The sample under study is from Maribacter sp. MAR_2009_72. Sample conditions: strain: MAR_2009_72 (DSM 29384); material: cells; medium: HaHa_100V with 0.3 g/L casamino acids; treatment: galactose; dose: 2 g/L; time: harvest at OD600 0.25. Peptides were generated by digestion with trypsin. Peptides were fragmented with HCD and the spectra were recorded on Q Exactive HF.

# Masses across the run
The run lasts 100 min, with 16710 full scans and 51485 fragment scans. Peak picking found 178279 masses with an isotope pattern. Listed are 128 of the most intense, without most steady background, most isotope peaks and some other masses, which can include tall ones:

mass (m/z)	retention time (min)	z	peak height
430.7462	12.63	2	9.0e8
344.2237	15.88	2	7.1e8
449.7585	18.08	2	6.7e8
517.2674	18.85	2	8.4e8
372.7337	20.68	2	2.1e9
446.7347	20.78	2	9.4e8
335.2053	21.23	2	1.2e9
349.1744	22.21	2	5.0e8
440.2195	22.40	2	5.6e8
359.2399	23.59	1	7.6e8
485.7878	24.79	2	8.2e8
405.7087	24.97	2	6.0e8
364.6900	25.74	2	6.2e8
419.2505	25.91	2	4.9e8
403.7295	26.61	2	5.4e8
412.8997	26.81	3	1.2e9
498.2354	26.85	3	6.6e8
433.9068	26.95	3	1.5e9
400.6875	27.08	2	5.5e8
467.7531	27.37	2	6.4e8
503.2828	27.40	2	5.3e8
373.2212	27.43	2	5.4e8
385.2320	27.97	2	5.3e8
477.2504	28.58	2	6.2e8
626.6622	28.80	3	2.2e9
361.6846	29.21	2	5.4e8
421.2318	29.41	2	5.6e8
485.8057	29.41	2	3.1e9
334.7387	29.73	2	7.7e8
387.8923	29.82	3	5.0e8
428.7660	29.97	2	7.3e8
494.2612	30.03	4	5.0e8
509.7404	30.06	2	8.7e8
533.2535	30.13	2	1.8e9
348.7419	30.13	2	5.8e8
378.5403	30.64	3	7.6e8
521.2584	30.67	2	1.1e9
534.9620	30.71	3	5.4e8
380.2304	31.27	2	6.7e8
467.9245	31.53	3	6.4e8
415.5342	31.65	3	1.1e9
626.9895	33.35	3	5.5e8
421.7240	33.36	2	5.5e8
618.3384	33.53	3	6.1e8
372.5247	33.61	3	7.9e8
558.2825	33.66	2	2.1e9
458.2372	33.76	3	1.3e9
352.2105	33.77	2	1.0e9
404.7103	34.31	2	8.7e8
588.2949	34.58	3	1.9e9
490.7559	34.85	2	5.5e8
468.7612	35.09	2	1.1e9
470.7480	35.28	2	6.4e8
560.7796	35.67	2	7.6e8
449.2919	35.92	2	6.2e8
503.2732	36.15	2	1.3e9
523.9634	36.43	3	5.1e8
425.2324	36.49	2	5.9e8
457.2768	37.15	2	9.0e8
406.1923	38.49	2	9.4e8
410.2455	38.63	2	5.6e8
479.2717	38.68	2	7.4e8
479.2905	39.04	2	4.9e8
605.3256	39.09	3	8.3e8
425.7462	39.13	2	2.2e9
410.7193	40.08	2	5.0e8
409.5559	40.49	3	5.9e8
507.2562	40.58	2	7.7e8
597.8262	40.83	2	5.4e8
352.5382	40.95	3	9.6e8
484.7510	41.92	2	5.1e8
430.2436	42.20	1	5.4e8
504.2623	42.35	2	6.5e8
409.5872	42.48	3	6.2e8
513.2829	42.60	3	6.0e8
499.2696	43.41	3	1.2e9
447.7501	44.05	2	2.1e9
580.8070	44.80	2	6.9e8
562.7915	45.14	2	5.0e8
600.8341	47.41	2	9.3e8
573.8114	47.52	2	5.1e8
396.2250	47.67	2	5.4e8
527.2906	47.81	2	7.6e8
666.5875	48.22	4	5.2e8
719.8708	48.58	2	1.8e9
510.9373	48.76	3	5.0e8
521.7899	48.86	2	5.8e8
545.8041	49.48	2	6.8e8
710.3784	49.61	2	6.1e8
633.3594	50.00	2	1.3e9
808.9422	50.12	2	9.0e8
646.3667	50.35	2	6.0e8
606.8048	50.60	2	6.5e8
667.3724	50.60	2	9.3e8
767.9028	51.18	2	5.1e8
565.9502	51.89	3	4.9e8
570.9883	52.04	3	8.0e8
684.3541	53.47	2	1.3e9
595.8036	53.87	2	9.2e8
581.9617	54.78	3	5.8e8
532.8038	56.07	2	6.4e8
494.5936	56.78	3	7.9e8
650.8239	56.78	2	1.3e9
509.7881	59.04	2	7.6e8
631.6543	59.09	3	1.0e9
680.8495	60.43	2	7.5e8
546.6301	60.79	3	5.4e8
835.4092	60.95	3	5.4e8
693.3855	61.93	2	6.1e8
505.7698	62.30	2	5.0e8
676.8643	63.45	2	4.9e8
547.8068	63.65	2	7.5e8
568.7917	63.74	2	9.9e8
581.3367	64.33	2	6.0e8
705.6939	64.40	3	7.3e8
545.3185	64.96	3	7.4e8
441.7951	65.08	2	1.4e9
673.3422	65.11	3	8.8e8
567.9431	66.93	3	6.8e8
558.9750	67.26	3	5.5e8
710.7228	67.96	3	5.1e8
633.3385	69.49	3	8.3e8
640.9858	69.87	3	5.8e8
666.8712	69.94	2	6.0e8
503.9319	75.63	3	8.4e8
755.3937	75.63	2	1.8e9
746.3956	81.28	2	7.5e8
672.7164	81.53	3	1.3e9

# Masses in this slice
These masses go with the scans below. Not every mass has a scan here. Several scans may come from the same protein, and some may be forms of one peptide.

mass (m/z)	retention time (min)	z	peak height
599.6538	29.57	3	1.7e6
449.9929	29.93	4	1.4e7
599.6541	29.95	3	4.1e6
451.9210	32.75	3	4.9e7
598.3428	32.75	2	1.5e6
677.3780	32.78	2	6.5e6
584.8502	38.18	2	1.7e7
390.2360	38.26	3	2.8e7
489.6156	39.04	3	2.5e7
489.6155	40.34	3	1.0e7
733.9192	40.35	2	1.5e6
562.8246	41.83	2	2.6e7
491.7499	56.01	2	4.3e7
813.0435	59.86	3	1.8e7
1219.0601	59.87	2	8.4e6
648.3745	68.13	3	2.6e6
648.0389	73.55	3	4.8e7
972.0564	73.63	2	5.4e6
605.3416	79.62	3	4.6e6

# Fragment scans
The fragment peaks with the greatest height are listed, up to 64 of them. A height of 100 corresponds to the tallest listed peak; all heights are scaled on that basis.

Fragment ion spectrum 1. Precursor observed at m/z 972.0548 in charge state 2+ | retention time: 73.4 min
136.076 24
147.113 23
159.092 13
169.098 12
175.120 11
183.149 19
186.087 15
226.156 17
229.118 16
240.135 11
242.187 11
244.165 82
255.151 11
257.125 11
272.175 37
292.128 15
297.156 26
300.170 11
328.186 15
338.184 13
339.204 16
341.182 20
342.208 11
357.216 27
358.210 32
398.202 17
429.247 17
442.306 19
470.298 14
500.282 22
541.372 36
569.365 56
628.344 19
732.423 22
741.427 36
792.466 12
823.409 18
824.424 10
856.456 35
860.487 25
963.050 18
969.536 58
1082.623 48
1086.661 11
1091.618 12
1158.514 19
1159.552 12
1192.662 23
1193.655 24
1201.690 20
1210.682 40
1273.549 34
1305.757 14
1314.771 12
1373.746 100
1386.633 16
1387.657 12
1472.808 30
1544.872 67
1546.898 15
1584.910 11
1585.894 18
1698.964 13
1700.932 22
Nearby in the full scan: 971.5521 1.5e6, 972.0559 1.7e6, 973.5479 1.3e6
Annotation: 147.113 is y1, 244.165 is y2, 358.210 is y3, 429.247 is y4, 500.282 is y5, 628.344 is y6, 741.427 is y7, 856.456 is y8, 969.536 is y9, 1082.623 is y10, 1210.682 is y11, 1373.746 is y12, 1472.808 is y13, 1585.894 is y14, 1700.932 is y15, 242.187 is b2, 357.216 is b3, 470.298 is b4, 569.365 is b5, 732.423 is b6, 860.487 is b7, 1086.661 is b9, 1201.690 is b10, 1314.771 is b11, 1584.910 is b14, 1698.964 is b15, 226.156 is y2-H2O, 341.182 is y3-NH3, 1192.662 is y11-H2O, 1193.655 is y11-NH3, 339.204 is b3-H2O, 442.306 is a4, 541.372 is a5, 963.050 is p-NH3(2+), 186.087 is AN internal, 229.118 is LD internal, 257.125 is AAN internal, 292.128 is YQ internal, 328.186 is DLV internal, 136.076 is imm. Y
Best match: KLDLVYQILDLQAANPK with an M+1 precursor 99%
From: Transcription termination factor Rho (rho, A0A1H4P2J7, Maribacter dokdonensis)

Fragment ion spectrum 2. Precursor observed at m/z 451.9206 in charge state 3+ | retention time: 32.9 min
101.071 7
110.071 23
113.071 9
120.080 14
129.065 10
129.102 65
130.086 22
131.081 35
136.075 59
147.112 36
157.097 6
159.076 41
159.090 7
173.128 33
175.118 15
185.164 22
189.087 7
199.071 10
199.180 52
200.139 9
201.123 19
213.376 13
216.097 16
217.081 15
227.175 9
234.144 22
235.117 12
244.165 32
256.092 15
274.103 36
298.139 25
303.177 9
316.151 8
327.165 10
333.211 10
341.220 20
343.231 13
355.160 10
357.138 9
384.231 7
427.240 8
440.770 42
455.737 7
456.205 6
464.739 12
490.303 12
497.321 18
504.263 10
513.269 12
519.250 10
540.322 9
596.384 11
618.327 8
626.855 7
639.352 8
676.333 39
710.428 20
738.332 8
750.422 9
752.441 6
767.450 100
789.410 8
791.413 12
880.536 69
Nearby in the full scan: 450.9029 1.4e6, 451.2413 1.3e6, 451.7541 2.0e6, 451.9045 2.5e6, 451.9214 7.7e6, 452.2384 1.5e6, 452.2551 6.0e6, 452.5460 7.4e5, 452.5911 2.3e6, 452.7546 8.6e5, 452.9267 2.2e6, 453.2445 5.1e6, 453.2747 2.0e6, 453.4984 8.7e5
Annotation: 147.112 is y1, 244.165 is y2, 341.220 is y3, 497.321 is y4, 596.384 is y5, 710.428 is y6, 767.450 is y7, 384.231 is y7(2+), 880.536 is y8, 440.770 is y8(2+), 490.303 is y9(2+), 626.855 is y12(2+), 159.076 is b2, 274.103 is b3, 129.102 is y1-H2O, 130.086 is y1-NH3, 750.422 is y7-NH3, 256.092 is b3-H2O, 357.138 is b4-H2O, 456.205 is b5-H2O, 131.081 is a2, 173.128 is TV-CO internal, 189.087 is DT-CO internal, 199.071 is DT-H2O internal, 201.123 is TV internal, 217.081 is DT internal, 298.139 is DTV-H2O internal, 316.151 is DTV internal, 427.240 is GNVR internal
Best match: TGDTVLGNVRPPK 99%
From: Transcription termination factor Rho (rho, A0A1H4P2J7, Maribacter dokdonensis)

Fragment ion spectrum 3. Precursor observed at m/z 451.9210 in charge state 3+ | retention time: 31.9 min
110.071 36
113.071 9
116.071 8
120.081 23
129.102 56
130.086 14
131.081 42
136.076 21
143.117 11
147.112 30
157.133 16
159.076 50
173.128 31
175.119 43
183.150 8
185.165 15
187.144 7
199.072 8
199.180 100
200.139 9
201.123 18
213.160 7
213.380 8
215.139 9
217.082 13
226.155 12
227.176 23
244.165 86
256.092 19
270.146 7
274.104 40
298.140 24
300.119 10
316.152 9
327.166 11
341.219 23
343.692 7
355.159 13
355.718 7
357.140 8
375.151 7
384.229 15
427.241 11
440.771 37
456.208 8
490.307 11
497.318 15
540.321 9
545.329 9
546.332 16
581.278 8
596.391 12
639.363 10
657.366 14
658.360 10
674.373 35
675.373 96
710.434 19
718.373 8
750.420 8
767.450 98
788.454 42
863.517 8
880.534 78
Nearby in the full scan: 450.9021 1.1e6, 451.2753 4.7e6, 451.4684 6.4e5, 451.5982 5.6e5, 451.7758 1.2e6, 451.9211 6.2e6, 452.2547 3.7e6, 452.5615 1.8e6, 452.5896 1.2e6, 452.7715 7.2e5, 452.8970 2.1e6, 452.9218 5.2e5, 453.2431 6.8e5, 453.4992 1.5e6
The same precursor as scan 2. The peaks in common include scan 2's y4, y5, y6, y7, y7(2+), y8, y8(2+) and y9(2+).
Annotation: 147.112 is y1, 244.165 is y2, 341.219 is y3, 497.318 is y4, 596.391 is y5, 710.434 is y6, 355.718 is y6(2+), 767.450 is y7, 384.229 is y7(2+), 880.534 is y8, 440.771 is y8(2+), 490.307 is y9(2+), 159.076 is b2, 274.104 is b3, 375.151 is b4, 129.102 is y1-H2O, 130.086 is y1-NH3, 226.155 is y2-H2O, 750.420 is y7-NH3, 863.517 is y8-NH3, 256.092 is b3-H2O, 357.140 is b4-H2O, 456.208 is b5-H2O, 131.081 is a2, 173.128 is TV-CO internal, 185.165 is VL-CO internal, 199.072 is DT-H2O internal, 201.123 is TV internal, 213.160 is VL internal, 217.082 is DT internal, 298.140 is DTV-H2O internal, 316.152 is DTV internal, 427.241 is GNVR internal
Best match: TGDTVLGNVRPPK 99%
From: Transcription termination factor Rho (rho, A0A1H4P2J7, Maribacter dokdonensis)

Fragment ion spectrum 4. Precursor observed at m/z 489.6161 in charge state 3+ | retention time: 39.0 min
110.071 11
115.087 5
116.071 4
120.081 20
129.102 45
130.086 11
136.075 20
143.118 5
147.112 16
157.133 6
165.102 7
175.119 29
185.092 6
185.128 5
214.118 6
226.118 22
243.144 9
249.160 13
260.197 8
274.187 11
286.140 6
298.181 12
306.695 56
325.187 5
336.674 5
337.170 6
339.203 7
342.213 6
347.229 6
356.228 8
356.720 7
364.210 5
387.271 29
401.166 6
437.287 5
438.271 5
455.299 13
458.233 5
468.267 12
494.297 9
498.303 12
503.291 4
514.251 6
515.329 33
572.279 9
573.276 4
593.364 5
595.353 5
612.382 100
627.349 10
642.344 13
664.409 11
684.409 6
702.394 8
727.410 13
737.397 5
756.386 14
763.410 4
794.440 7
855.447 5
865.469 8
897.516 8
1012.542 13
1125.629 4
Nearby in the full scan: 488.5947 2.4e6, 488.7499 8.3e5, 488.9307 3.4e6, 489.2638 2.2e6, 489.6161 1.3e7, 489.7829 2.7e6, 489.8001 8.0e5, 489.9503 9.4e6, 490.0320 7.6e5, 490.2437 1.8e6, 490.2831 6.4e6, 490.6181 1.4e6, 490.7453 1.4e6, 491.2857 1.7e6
Annotation: 175.119 is y1, 274.187 is y2, 387.271 is y3, 515.329 is y4, 612.382 is y5, 306.695 is y5(2+), 727.410 is y6, 364.210 is y6(2+), 897.516 is y8, 1012.542 is y9, 1125.629 is y10, 214.118 is b2, 342.213 is b3, 455.299 is b4, 627.349 is b6, 498.303 is y4-NH3, 595.353 is y5-NH3, 298.181 is y5-NH3(2+), 325.187 is b3-NH3, 437.287 is b4-H2O, 438.271 is b4-NH3, 226.118 is PQ internal, 243.144 is NK internal, 286.140 is IN(+0.98)G internal, 339.203 is PQI internal, 356.228 is NKI internal, 401.166 is N(+0.98)GID internal
Best match: VNKIN(+0.98)GIDPQIVR 98%
From: Transcription termination factor Rho (rho, A0A1H4P2J7, Maribacter dokdonensis)

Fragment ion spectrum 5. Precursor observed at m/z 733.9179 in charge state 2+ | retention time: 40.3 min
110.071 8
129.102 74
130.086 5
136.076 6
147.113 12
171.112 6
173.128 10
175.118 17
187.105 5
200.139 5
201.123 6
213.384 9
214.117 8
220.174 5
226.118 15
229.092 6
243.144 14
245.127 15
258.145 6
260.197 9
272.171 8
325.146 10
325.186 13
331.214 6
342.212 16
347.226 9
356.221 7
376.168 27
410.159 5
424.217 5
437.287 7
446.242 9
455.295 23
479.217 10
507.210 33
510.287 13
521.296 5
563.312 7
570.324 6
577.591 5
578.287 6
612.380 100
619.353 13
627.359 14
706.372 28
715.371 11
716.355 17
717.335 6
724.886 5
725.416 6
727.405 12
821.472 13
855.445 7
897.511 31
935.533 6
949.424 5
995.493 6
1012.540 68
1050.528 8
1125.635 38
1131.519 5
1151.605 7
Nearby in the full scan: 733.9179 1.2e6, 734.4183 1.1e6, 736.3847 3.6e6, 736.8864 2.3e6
The same neutral mass as scan 4, in a different charge state. Shared peaks include that scan's b3, b4, y1, y5, y6, y8, y9 and y10.
Annotation: 175.118 is y1, 612.380 is y5, 727.405 is y6, 897.511 is y8, 1012.540 is y9, 1125.635 is y10, 563.312 is y10(2+), 627.359 is y11(2+), 214.117 is b2, 342.212 is b3, 455.295 is b4, 570.324 is b5, 855.445 is b8, 325.186 is b3-NH3, 437.287 is b4-H2O, 171.112 is GI internal, 226.118 is PQ internal, 243.144 is NK internal
Best match: VNKIN(+0.98)GIDPQIVR 99%
From: Transcription termination factor Rho (rho, A0A1H4P2J7, Maribacter dokdonensis)

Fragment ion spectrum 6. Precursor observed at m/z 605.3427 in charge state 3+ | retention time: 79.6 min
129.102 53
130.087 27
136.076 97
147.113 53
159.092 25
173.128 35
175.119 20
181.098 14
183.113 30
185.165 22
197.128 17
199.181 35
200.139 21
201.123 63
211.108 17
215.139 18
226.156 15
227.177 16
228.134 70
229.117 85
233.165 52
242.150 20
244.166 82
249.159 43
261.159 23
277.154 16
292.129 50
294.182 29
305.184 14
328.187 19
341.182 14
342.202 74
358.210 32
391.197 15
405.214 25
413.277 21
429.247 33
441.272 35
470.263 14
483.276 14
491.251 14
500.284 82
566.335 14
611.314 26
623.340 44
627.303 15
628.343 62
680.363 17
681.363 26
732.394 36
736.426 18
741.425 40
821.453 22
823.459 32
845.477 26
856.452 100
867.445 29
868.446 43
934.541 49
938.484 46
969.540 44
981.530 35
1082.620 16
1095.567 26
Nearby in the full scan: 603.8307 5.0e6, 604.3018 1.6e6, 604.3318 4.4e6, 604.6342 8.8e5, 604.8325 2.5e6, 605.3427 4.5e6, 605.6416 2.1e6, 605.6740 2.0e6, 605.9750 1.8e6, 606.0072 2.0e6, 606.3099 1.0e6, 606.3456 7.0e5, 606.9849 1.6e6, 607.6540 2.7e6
Annotation: 147.113 is y1, 244.166 is y2, 358.210 is y3, 429.247 is y4, 500.284 is y5, 628.343 is y6, 741.425 is y7, 856.452 is y8, 969.540 is y9, 1082.620 is y10, 229.117 is b2, 342.202 is b3, 441.272 is b4, 732.394 is b6, 845.477 is b7, 129.102 is y1-H2O, 130.087 is y1-NH3, 226.156 is y2-H2O, 341.182 is y3-NH3, 611.314 is y6-NH3, 211.108 is b2-H2O, 201.123 is a2, 413.277 is a4, 199.181 is IL-CO internal, 227.177 is IL internal, 242.150 is QI internal, 292.129 is YQ internal, 328.187 is DLV internal, 391.197 is VYQ internal, 405.214 is YQI internal, 470.263 is QILD internal, 491.251 is DLVY internal, 136.076 is imm. Y
Best match: LDLVYQILDLQAANPK 99%
From: Transcription termination factor Rho (rho, A0A1H4P2J7, Maribacter dokdonensis)

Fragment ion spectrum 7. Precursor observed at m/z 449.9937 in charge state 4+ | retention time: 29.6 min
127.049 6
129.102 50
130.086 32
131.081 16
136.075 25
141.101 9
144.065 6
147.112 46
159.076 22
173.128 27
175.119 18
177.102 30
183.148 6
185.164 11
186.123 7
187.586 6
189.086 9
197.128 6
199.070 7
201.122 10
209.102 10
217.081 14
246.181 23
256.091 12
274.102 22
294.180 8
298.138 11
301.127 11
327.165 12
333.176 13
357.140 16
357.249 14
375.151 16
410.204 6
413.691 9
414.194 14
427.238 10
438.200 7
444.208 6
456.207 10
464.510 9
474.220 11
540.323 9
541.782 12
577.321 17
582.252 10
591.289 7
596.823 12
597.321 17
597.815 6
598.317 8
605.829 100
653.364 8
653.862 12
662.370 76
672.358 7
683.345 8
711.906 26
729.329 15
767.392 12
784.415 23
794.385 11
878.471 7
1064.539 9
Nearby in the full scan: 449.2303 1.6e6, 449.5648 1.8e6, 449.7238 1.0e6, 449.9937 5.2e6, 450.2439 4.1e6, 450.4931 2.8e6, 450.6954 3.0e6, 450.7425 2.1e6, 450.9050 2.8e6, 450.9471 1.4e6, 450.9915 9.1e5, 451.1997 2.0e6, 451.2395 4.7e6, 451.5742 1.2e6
Compared with scan 3, this peptide measures about 443.20 Da heavier. The peaks in common include scan 3's b2, b3, b4 and y1. Shifted by that mass, divided by the ion's charge: scan 3's y3 to 784.415 (y7 here), y6(2+) to 577.321 (y10(2+) here), y7(2+) to 605.829 (y11(2+) here), y8(2+) to 662.370 (y12(2+) here), y9(2+) to 711.906 (y13(2+) here).
Annotation: 147.112 is y1, 333.176 is y3, 784.415 is y7, 577.321 is y10(2+), 605.829 is y11(2+), 662.370 is y12(2+), 711.906 is y13(2+), 159.076 is b2, 274.102 is b3, 375.151 is b4, 474.220 is b5, 129.102 is y1-H2O, 130.086 is y1-NH3, 444.208 is y4-H2O, 767.392 is y7-NH3, 596.823 is y11-H2O(2+), 597.321 is y11-NH3(2+), 653.364 is y12-H2O(2+), 653.862 is y12-NH3(2+), 256.091 is b3-H2O, 357.140 is b4-H2O, 456.207 is b5-H2O, 131.081 is a2, 173.128 is TV-CO internal, 189.086 is DT-CO internal, 199.070 is DT-H2O internal, 201.122 is TV internal, 217.081 is DT internal, 427.238 is GNVR internal
Best match: TGDTVLGNVRPPKEGEK 99%
From: Transcription termination factor Rho (rho, A0A1H4P2J7, Maribacter dokdonensis)

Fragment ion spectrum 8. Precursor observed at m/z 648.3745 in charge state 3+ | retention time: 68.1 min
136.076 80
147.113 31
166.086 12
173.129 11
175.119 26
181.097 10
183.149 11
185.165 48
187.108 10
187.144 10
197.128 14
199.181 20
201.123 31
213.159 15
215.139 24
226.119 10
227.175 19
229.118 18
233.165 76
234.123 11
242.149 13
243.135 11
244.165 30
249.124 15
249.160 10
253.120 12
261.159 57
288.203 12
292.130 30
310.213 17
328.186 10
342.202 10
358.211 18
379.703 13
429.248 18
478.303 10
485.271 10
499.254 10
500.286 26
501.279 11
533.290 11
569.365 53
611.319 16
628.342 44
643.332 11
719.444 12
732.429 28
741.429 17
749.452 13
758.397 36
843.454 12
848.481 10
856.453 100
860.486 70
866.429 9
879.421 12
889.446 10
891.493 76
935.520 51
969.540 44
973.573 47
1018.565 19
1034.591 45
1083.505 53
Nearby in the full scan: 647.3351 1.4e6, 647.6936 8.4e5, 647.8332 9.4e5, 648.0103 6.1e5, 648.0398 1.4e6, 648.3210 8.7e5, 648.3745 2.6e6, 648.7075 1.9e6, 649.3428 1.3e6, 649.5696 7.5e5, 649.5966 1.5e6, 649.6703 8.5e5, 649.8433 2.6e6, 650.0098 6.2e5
Annotation: 147.113 is y1, 244.165 is y2, 358.211 is y3, 429.248 is y4, 500.286 is y5, 628.342 is y6, 741.429 is y7, 856.453 is y8, 969.540 is y9, 485.271 is y9(2+), 569.365 is b5, 732.429 is b6, 860.486 is b7, 973.573 is b8, 611.319 is y6-NH3, 843.454 is b7-NH3, 328.186 is DLV internal, 342.202 is LDL internal, 136.076 is imm. Y
Best match: KLDLVYQILDLQAANPK with an M+1 precursor 99%
From: Transcription termination factor Rho (rho, A0A1H4P2J7, Maribacter dokdonensis)

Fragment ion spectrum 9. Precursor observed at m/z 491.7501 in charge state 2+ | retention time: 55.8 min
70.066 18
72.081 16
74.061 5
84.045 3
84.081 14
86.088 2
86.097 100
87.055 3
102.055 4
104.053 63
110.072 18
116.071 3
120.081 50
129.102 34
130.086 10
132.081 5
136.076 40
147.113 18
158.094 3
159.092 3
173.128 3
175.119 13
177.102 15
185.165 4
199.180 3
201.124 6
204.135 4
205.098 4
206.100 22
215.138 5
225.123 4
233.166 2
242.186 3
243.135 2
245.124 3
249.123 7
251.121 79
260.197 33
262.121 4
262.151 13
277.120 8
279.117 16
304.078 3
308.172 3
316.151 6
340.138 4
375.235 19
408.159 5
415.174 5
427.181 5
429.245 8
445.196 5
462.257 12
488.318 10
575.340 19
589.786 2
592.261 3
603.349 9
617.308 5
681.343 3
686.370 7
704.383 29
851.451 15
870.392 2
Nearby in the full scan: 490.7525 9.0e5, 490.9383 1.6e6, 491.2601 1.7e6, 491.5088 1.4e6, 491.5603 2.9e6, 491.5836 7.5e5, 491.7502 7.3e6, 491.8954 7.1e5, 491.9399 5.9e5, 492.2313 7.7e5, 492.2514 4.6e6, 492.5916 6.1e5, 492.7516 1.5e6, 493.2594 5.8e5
Annotation: 147.113 is y1, 260.197 is y2, 462.257 is y4, 575.340 is y5, 704.383 is y6, 851.451 is y7, 279.117 is b2, 408.159 is b3, 129.102 is y1-H2O, 130.086 is y1-NH3, 242.186 is y2-H2O, 686.370 is y6-H2O, 251.121 is a2, 173.128 is IS-CO internal, 201.124 is IS internal, 215.138 is EI-CO internal, 225.123 is EI-H2O internal, 243.135 is EI internal, 249.123 is FE-CO internal, 277.120 is FE internal, 316.151 is ISD internal, 445.196 is EISD internal, 84.045 is imm. E-H2O, 84.081 is imm. K-NH3, 86.097 is imm. L/I, 102.055 is imm. E, 104.053 is imm. M, 120.081 is imm. F
Best match: MFEISDLK 99%
From: Transcription termination factor Rho (rho, A0A1H4P2J7, Maribacter dokdonensis)

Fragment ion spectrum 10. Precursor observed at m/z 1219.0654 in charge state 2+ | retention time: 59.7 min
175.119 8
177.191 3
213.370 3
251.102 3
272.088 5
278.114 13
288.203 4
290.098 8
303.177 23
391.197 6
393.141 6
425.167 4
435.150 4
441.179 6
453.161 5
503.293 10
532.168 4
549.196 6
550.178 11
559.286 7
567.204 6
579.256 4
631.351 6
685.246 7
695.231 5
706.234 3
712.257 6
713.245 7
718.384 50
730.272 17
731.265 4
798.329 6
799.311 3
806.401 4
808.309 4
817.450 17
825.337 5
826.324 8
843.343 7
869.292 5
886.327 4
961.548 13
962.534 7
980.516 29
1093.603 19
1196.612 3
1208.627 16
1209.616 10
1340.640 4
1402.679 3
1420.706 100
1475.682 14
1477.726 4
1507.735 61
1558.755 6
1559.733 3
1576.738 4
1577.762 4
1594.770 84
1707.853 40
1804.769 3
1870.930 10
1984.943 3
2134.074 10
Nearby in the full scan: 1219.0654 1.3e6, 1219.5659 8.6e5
Annotation: 175.119 is y1, 288.203 is y2, 503.293 is y4, 631.351 is y5, 718.384 is y6, 817.450 is y7, 980.516 is y8, 1093.603 is y9, 1208.627 is y10, 1420.706 is y12, 1507.735 is y13, 1594.770 is y14, 1707.853 is y15, 1870.930 is y16, 1984.943 is y17, 290.098 is b3, 453.161 is b4, 567.204 is b5, 730.272 is b6, 272.088 is b3-H2O, 435.150 is b4-H2O, 549.196 is b5-H2O, 550.178 is b5-NH3, 712.257 is b6-H2O, 713.245 is b6-NH3, 825.337 is b7-H2O, 826.324 is b7-NH3, 425.167 is a4, 278.114 is YN internal, 391.197 is NYL internal, 393.141 is DYN internal, 441.179 is YNY internal
Best match: SSDYNYLSSPDDIYVSQSQIR 99%
From: Transcription termination factor Rho (rho, A0A1H4P2J7, Maribacter dokdonensis)

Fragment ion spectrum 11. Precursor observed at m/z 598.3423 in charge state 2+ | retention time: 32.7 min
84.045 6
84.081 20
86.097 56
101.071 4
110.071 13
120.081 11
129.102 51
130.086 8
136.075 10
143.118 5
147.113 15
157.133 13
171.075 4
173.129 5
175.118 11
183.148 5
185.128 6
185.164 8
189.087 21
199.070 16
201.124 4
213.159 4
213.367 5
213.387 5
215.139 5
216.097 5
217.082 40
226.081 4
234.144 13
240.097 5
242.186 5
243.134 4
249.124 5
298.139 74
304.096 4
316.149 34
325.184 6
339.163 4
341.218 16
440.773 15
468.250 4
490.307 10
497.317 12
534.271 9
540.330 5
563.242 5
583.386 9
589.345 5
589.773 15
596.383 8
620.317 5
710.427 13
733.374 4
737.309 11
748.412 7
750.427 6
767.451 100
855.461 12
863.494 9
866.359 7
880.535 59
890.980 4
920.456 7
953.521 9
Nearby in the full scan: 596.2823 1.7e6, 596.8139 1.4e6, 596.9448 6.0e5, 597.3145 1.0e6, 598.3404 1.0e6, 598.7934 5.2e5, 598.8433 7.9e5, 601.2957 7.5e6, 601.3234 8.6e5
Compared with scan 2, this peptide measures about 158.07 Da lighter. The two peak together, so the shorter may have broken off the longer in the ion source. Shared peaks include scan 2's y3, y4, y5, y6, y7, y8, y8(2+) and y9(2+).
Annotation: 147.113 is y1, 341.218 is y3, 497.317 is y4, 596.383 is y5, 710.427 is y6, 767.451 is y7, 880.535 is y8, 440.773 is y8(2+), 490.307 is y9(2+), 217.082 is b2, 316.149 is b3, 855.461 is b8, 129.102 is y1-H2O, 130.086 is y1-NH3, 750.427 is y7-NH3, 863.494 is y8-NH3, 199.070 is b2-H2O, 298.139 is b3-H2O, 468.250 is b5-H2O, 189.087 is a2, 589.345 is p-H2O(2+), 173.129 is TV-CO internal, 185.164 is VL-CO internal, 201.124 is TV internal, 213.159 is VL internal, 84.081 is imm. K-NH3, 86.097 is imm. L/I
Best match: DTVLGNVRPPK 99%
From: Transcription termination factor Rho (rho, A0A1H4P2J7, Maribacter dokdonensis)

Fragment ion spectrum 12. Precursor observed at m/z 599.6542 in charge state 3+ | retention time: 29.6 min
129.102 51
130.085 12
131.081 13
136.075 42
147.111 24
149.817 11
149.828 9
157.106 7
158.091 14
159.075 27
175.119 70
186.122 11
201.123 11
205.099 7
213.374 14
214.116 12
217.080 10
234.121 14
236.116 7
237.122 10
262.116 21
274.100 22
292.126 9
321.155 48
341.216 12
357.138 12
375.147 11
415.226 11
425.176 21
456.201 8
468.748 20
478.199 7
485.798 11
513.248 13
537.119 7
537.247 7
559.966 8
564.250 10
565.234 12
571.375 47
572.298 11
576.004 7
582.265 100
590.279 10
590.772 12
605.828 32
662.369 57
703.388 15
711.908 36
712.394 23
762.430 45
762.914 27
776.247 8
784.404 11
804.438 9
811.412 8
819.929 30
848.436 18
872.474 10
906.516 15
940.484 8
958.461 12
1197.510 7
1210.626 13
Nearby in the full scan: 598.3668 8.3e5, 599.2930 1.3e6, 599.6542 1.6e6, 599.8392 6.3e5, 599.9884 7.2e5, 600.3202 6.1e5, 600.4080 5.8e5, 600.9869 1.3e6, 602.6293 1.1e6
Same neutral mass as scan 7, in a different charge state and at about the same time. The peaks in common include that scan's b2, b3, b4, y1, y7, y11(2+), y12(2+) and y13(2+).
Annotation: 147.111 is y1, 784.404 is y7, 1210.626 is y11, 605.828 is y11(2+), 662.369 is y12(2+), 711.908 is y13(2+), 762.430 is y14(2+), 819.929 is y15(2+), 848.436 is y16(2+), 159.075 is b2, 274.100 is b3, 375.147 is b4, 129.102 is y1-H2O, 130.085 is y1-NH3, 572.298 is y5-H2O, 703.388 is y13-NH3(2+), 811.412 is y15-NH3(2+), 357.138 is b4-H2O, 456.201 is b5-H2O, 131.081 is a2
Best match: TGDTVLGNVRPPKEGEK 90%
From: Transcription termination factor Rho (rho, A0A1H4P2J7, Maribacter dokdonensis)

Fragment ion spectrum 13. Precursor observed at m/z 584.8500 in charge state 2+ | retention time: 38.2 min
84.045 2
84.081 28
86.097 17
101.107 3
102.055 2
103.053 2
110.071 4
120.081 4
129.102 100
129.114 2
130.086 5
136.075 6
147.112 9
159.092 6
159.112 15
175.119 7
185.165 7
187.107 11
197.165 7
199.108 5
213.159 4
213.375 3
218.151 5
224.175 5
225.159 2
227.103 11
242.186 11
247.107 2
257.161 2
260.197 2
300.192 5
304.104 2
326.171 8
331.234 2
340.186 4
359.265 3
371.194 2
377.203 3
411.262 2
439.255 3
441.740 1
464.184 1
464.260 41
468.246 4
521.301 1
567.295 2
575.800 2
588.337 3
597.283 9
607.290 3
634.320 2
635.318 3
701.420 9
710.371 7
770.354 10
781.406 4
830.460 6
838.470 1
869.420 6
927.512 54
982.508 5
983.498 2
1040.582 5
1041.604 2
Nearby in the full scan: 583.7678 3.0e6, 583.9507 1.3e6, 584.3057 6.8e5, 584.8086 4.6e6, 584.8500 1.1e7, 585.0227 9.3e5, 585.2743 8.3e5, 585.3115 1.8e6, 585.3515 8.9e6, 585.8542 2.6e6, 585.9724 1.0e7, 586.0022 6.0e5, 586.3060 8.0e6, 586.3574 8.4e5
Annotation: 147.112 is y1, 218.151 is y2, 331.234 is y3, 588.337 is y5, 701.420 is y6, 830.460 is y7, 927.512 is y8, 464.260 is y8(2+), 242.186 is b2, 838.470 is b7, 129.102 is y1-H2O, 130.086 is y1-NH3, 224.175 is b2-H2O, 225.159 is b2-NH3, 101.107 is a1, 340.186 is LPE internal, 371.194 is ELQ internal, 468.246 is PELQ internal, 597.283 is PELQE internal, 710.371 is PELQEI internal, 84.045 is imm. E-H2O, 84.081 is imm. K-NH3, 86.097 is imm. L/I, 102.055 is imm. E
Best match: KLPELQEIAK 50%; or KLPELQELAK 50%
Leucine and isoleucine cannot be told apart here.
From: Transcription termination factor Rho (rho, A0A1H4P2J7, Maribacter dokdonensis)

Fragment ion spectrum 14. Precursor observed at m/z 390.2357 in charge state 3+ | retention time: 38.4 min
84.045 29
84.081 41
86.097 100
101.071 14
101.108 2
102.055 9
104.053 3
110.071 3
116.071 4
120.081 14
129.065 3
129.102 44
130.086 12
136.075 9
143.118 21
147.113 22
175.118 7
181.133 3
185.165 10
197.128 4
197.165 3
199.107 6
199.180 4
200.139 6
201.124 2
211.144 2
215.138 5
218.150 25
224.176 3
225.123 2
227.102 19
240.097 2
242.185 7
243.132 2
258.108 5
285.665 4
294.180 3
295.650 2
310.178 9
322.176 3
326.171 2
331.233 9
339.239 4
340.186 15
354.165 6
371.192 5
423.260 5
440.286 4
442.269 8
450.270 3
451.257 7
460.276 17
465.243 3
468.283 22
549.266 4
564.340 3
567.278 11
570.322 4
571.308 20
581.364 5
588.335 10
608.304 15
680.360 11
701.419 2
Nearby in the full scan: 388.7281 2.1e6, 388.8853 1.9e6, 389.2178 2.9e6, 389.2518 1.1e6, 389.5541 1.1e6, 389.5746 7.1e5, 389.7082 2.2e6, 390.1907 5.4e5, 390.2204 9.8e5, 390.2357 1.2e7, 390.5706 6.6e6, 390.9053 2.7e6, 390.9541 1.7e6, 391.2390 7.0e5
Annotation: 147.113 is y1, 218.150 is y2, 331.233 is y3, 460.276 is y4, 588.335 is y5, 701.419 is y6, 242.185 is b2, 339.239 is b3, 468.283 is b4, 581.364 is b5, 129.102 is y1-H2O, 130.086 is y1-NH3, 200.139 is y2-H2O, 201.124 is y2-NH3, 442.269 is y4-H2O, 570.322 is y5-H2O, 571.308 is y5-NH3, 285.665 is y5-H2O(2+), 224.176 is b2-H2O, 450.270 is b4-H2O, 451.257 is b4-NH3, 564.340 is b5-NH3, 101.108 is a1, 440.286 is a4, 199.107 is PE-CO internal, 211.144 is LP internal, 215.138 is EL-CO internal, 225.123 is EL-H2O internal, 227.102 is PE internal, 240.097 is QE-H2O internal, 243.132 is EL internal, 258.108 is QE internal, 322.176 is LPE-H2O internal, 340.186 is LPE internal, 371.192 is ELQ internal, 84.045 is imm. E-H2O, 84.081 is imm. K-NH3, 86.097 is imm. L/I, 101.071 is imm. Q, 102.055 is imm. E
Best match: KLPELQEIAK 50%; or KLPELQELAK 50%
Leucine and isoleucine cannot be told apart here.
From: Transcription termination factor Rho (rho, A0A1H4P2J7, Maribacter dokdonensis)

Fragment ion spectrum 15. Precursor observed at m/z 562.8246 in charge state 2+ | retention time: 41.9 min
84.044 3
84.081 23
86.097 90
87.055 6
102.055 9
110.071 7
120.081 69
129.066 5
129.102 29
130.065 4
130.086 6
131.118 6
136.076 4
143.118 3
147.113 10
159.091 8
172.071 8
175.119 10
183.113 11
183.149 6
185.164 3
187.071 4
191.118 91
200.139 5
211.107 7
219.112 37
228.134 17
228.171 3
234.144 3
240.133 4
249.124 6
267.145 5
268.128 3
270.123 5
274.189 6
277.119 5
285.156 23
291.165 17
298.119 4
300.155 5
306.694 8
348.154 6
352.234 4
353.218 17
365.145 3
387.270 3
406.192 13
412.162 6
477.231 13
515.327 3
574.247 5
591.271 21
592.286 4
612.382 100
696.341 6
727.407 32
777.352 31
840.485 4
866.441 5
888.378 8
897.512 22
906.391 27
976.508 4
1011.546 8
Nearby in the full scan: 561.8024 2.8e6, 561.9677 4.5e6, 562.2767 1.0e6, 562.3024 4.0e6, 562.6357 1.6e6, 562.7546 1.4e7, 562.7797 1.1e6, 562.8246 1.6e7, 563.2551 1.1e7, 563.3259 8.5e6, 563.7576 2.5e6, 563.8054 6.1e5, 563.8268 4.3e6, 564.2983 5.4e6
Compared with scan 5, the neutral mass is about 342.19 Da lighter. Shared peaks include that scan's y1, y5, y6 and y8. Shifted by that mass: that scan's b5 to 228.134 (b2 here).
Annotation: 175.119 is y1, 274.189 is y2, 387.270 is y3, 515.327 is y4, 612.382 is y5, 306.694 is y5(2+), 727.407 is y6, 840.485 is y7, 897.512 is y8, 1011.546 is y9, 228.134 is b2, 285.156 is b3, 211.107 is b2-NH3, 267.145 is b3-H2O, 268.128 is b3-NH3, 200.139 is a2, 84.044 is imm. Q-NH3, 86.097 is imm. L/I, 87.055 is imm. N
Best match: INGIDPQIVR 99%
From: Transcription termination factor Rho (rho, A0A1H4P2J7, Maribacter dokdonensis)
Further peaks fit a co-eluting peptide: AFEWNADGSK (2+), giving 147.113 is y1, 219.112 is b2, 234.144 is y2, 291.165 is y3, 348.154 is b3, 406.192 is y4, 477.231 is y5, 591.271 is y6, 777.352 is y7, 906.391 is y8

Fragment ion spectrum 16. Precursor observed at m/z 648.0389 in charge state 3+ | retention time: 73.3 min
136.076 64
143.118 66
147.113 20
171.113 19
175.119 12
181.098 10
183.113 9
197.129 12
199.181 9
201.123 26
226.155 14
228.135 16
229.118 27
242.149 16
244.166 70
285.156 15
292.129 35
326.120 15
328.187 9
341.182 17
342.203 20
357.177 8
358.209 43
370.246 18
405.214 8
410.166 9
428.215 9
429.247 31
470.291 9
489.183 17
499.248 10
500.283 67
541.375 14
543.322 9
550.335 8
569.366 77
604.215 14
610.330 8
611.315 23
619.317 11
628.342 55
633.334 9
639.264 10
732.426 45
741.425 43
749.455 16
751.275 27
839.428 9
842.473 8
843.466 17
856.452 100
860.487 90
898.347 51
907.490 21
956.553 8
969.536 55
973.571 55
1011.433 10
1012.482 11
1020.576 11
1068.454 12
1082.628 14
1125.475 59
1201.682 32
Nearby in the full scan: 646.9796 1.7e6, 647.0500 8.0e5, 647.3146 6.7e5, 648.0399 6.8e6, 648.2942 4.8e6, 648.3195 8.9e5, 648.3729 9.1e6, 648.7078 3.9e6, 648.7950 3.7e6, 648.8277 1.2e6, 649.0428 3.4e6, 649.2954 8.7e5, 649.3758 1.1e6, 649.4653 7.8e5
Compared with scan 6, the neutral mass is about 128.09 Da heavier. The peaks in common include scan 6's y3, y4, y5, y6, y7, y8, y9 and y10. Moved by the same mass: scan 6's b4 to 569.366 (b5 here), b6 to 860.487 (b7 here), b7 to 973.571 (b8 here).
Annotation: 147.113 is y1, 244.166 is y2, 358.209 is y3, 429.247 is y4, 500.283 is y5, 628.342 is y6, 741.425 is y7, 856.452 is y8, 969.536 is y9, 1082.628 is y10, 569.366 is b5, 732.426 is b6, 860.487 is b7, 973.571 is b8, 1201.682 is b10, 226.155 is y2-H2O, 341.182 is y3-NH3, 611.315 is y6-NH3, 839.428 is y8-NH3, 842.473 is b7-H2O, 843.466 is b7-NH3, 956.553 is b8-NH3, 541.375 is a5, 201.123 is LD-CO internal, 229.118 is LD internal, 242.149 is QI internal, 292.129 is YQ internal, 328.187 is DLV internal, 342.203 is LDL internal, 357.177 is DLQ internal, 405.214 is YQI internal, 428.215 is DLQA internal, 136.076 is imm. Y
Best match: KLDLVYQILDLQAANPK 99%
From: Transcription termination factor Rho (rho, A0A1H4P2J7, Maribacter dokdonensis)

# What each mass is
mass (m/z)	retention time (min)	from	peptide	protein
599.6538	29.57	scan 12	TGDTVLGNVRPPKEGEK	rho
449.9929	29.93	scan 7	TGDTVLGNVRPPKEGEK	rho
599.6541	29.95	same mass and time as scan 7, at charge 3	TGDTVLGNVRPPKEGEK	rho
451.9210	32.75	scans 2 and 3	TGDTVLGNVRPPK	rho
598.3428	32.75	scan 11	DTVLGNVRPPK	rho
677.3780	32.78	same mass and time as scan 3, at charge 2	TGDTVLGNVRPPK	rho
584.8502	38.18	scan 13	KLPELQEIAK (I or L uncertain)	rho
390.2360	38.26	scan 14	KLPELQEIAK (I or L uncertain)	rho
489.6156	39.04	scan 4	VNKIN(+0.98)GIDPQIVR	rho
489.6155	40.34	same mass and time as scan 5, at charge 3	VNKIN(+0.98)GIDPQIVR	rho
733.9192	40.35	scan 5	VNKIN(+0.98)GIDPQIVR	rho
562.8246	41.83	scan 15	INGIDPQIVR	rho
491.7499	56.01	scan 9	MFEISDLK	rho
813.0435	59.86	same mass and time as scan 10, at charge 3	SSDYNYLSSPDDIYVSQSQIR	rho
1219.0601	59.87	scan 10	SSDYNYLSSPDDIYVSQSQIR	rho
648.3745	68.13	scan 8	KLDLVYQILDLQAANPK with an M+1 precursor	rho
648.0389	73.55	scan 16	KLDLVYQILDLQAANPK	rho
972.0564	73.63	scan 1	KLDLVYQILDLQAANPK with an M+1 precursor	rho
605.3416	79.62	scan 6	LDLVYQILDLQAANPK	rho

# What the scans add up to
- Scans 1, 2, 3, 4, 5, 6, 7, 8, 9, 10, 11, 12, 13, 14, 15 and 16: 10 peptides of Transcription termination factor Rho (rho, A0A1H4P2J7, Maribacter dokdonensis). These scans cover residues 1-8, 11-20, 32-48, 196-216, 222-238 and 245-257 of its 544 residues.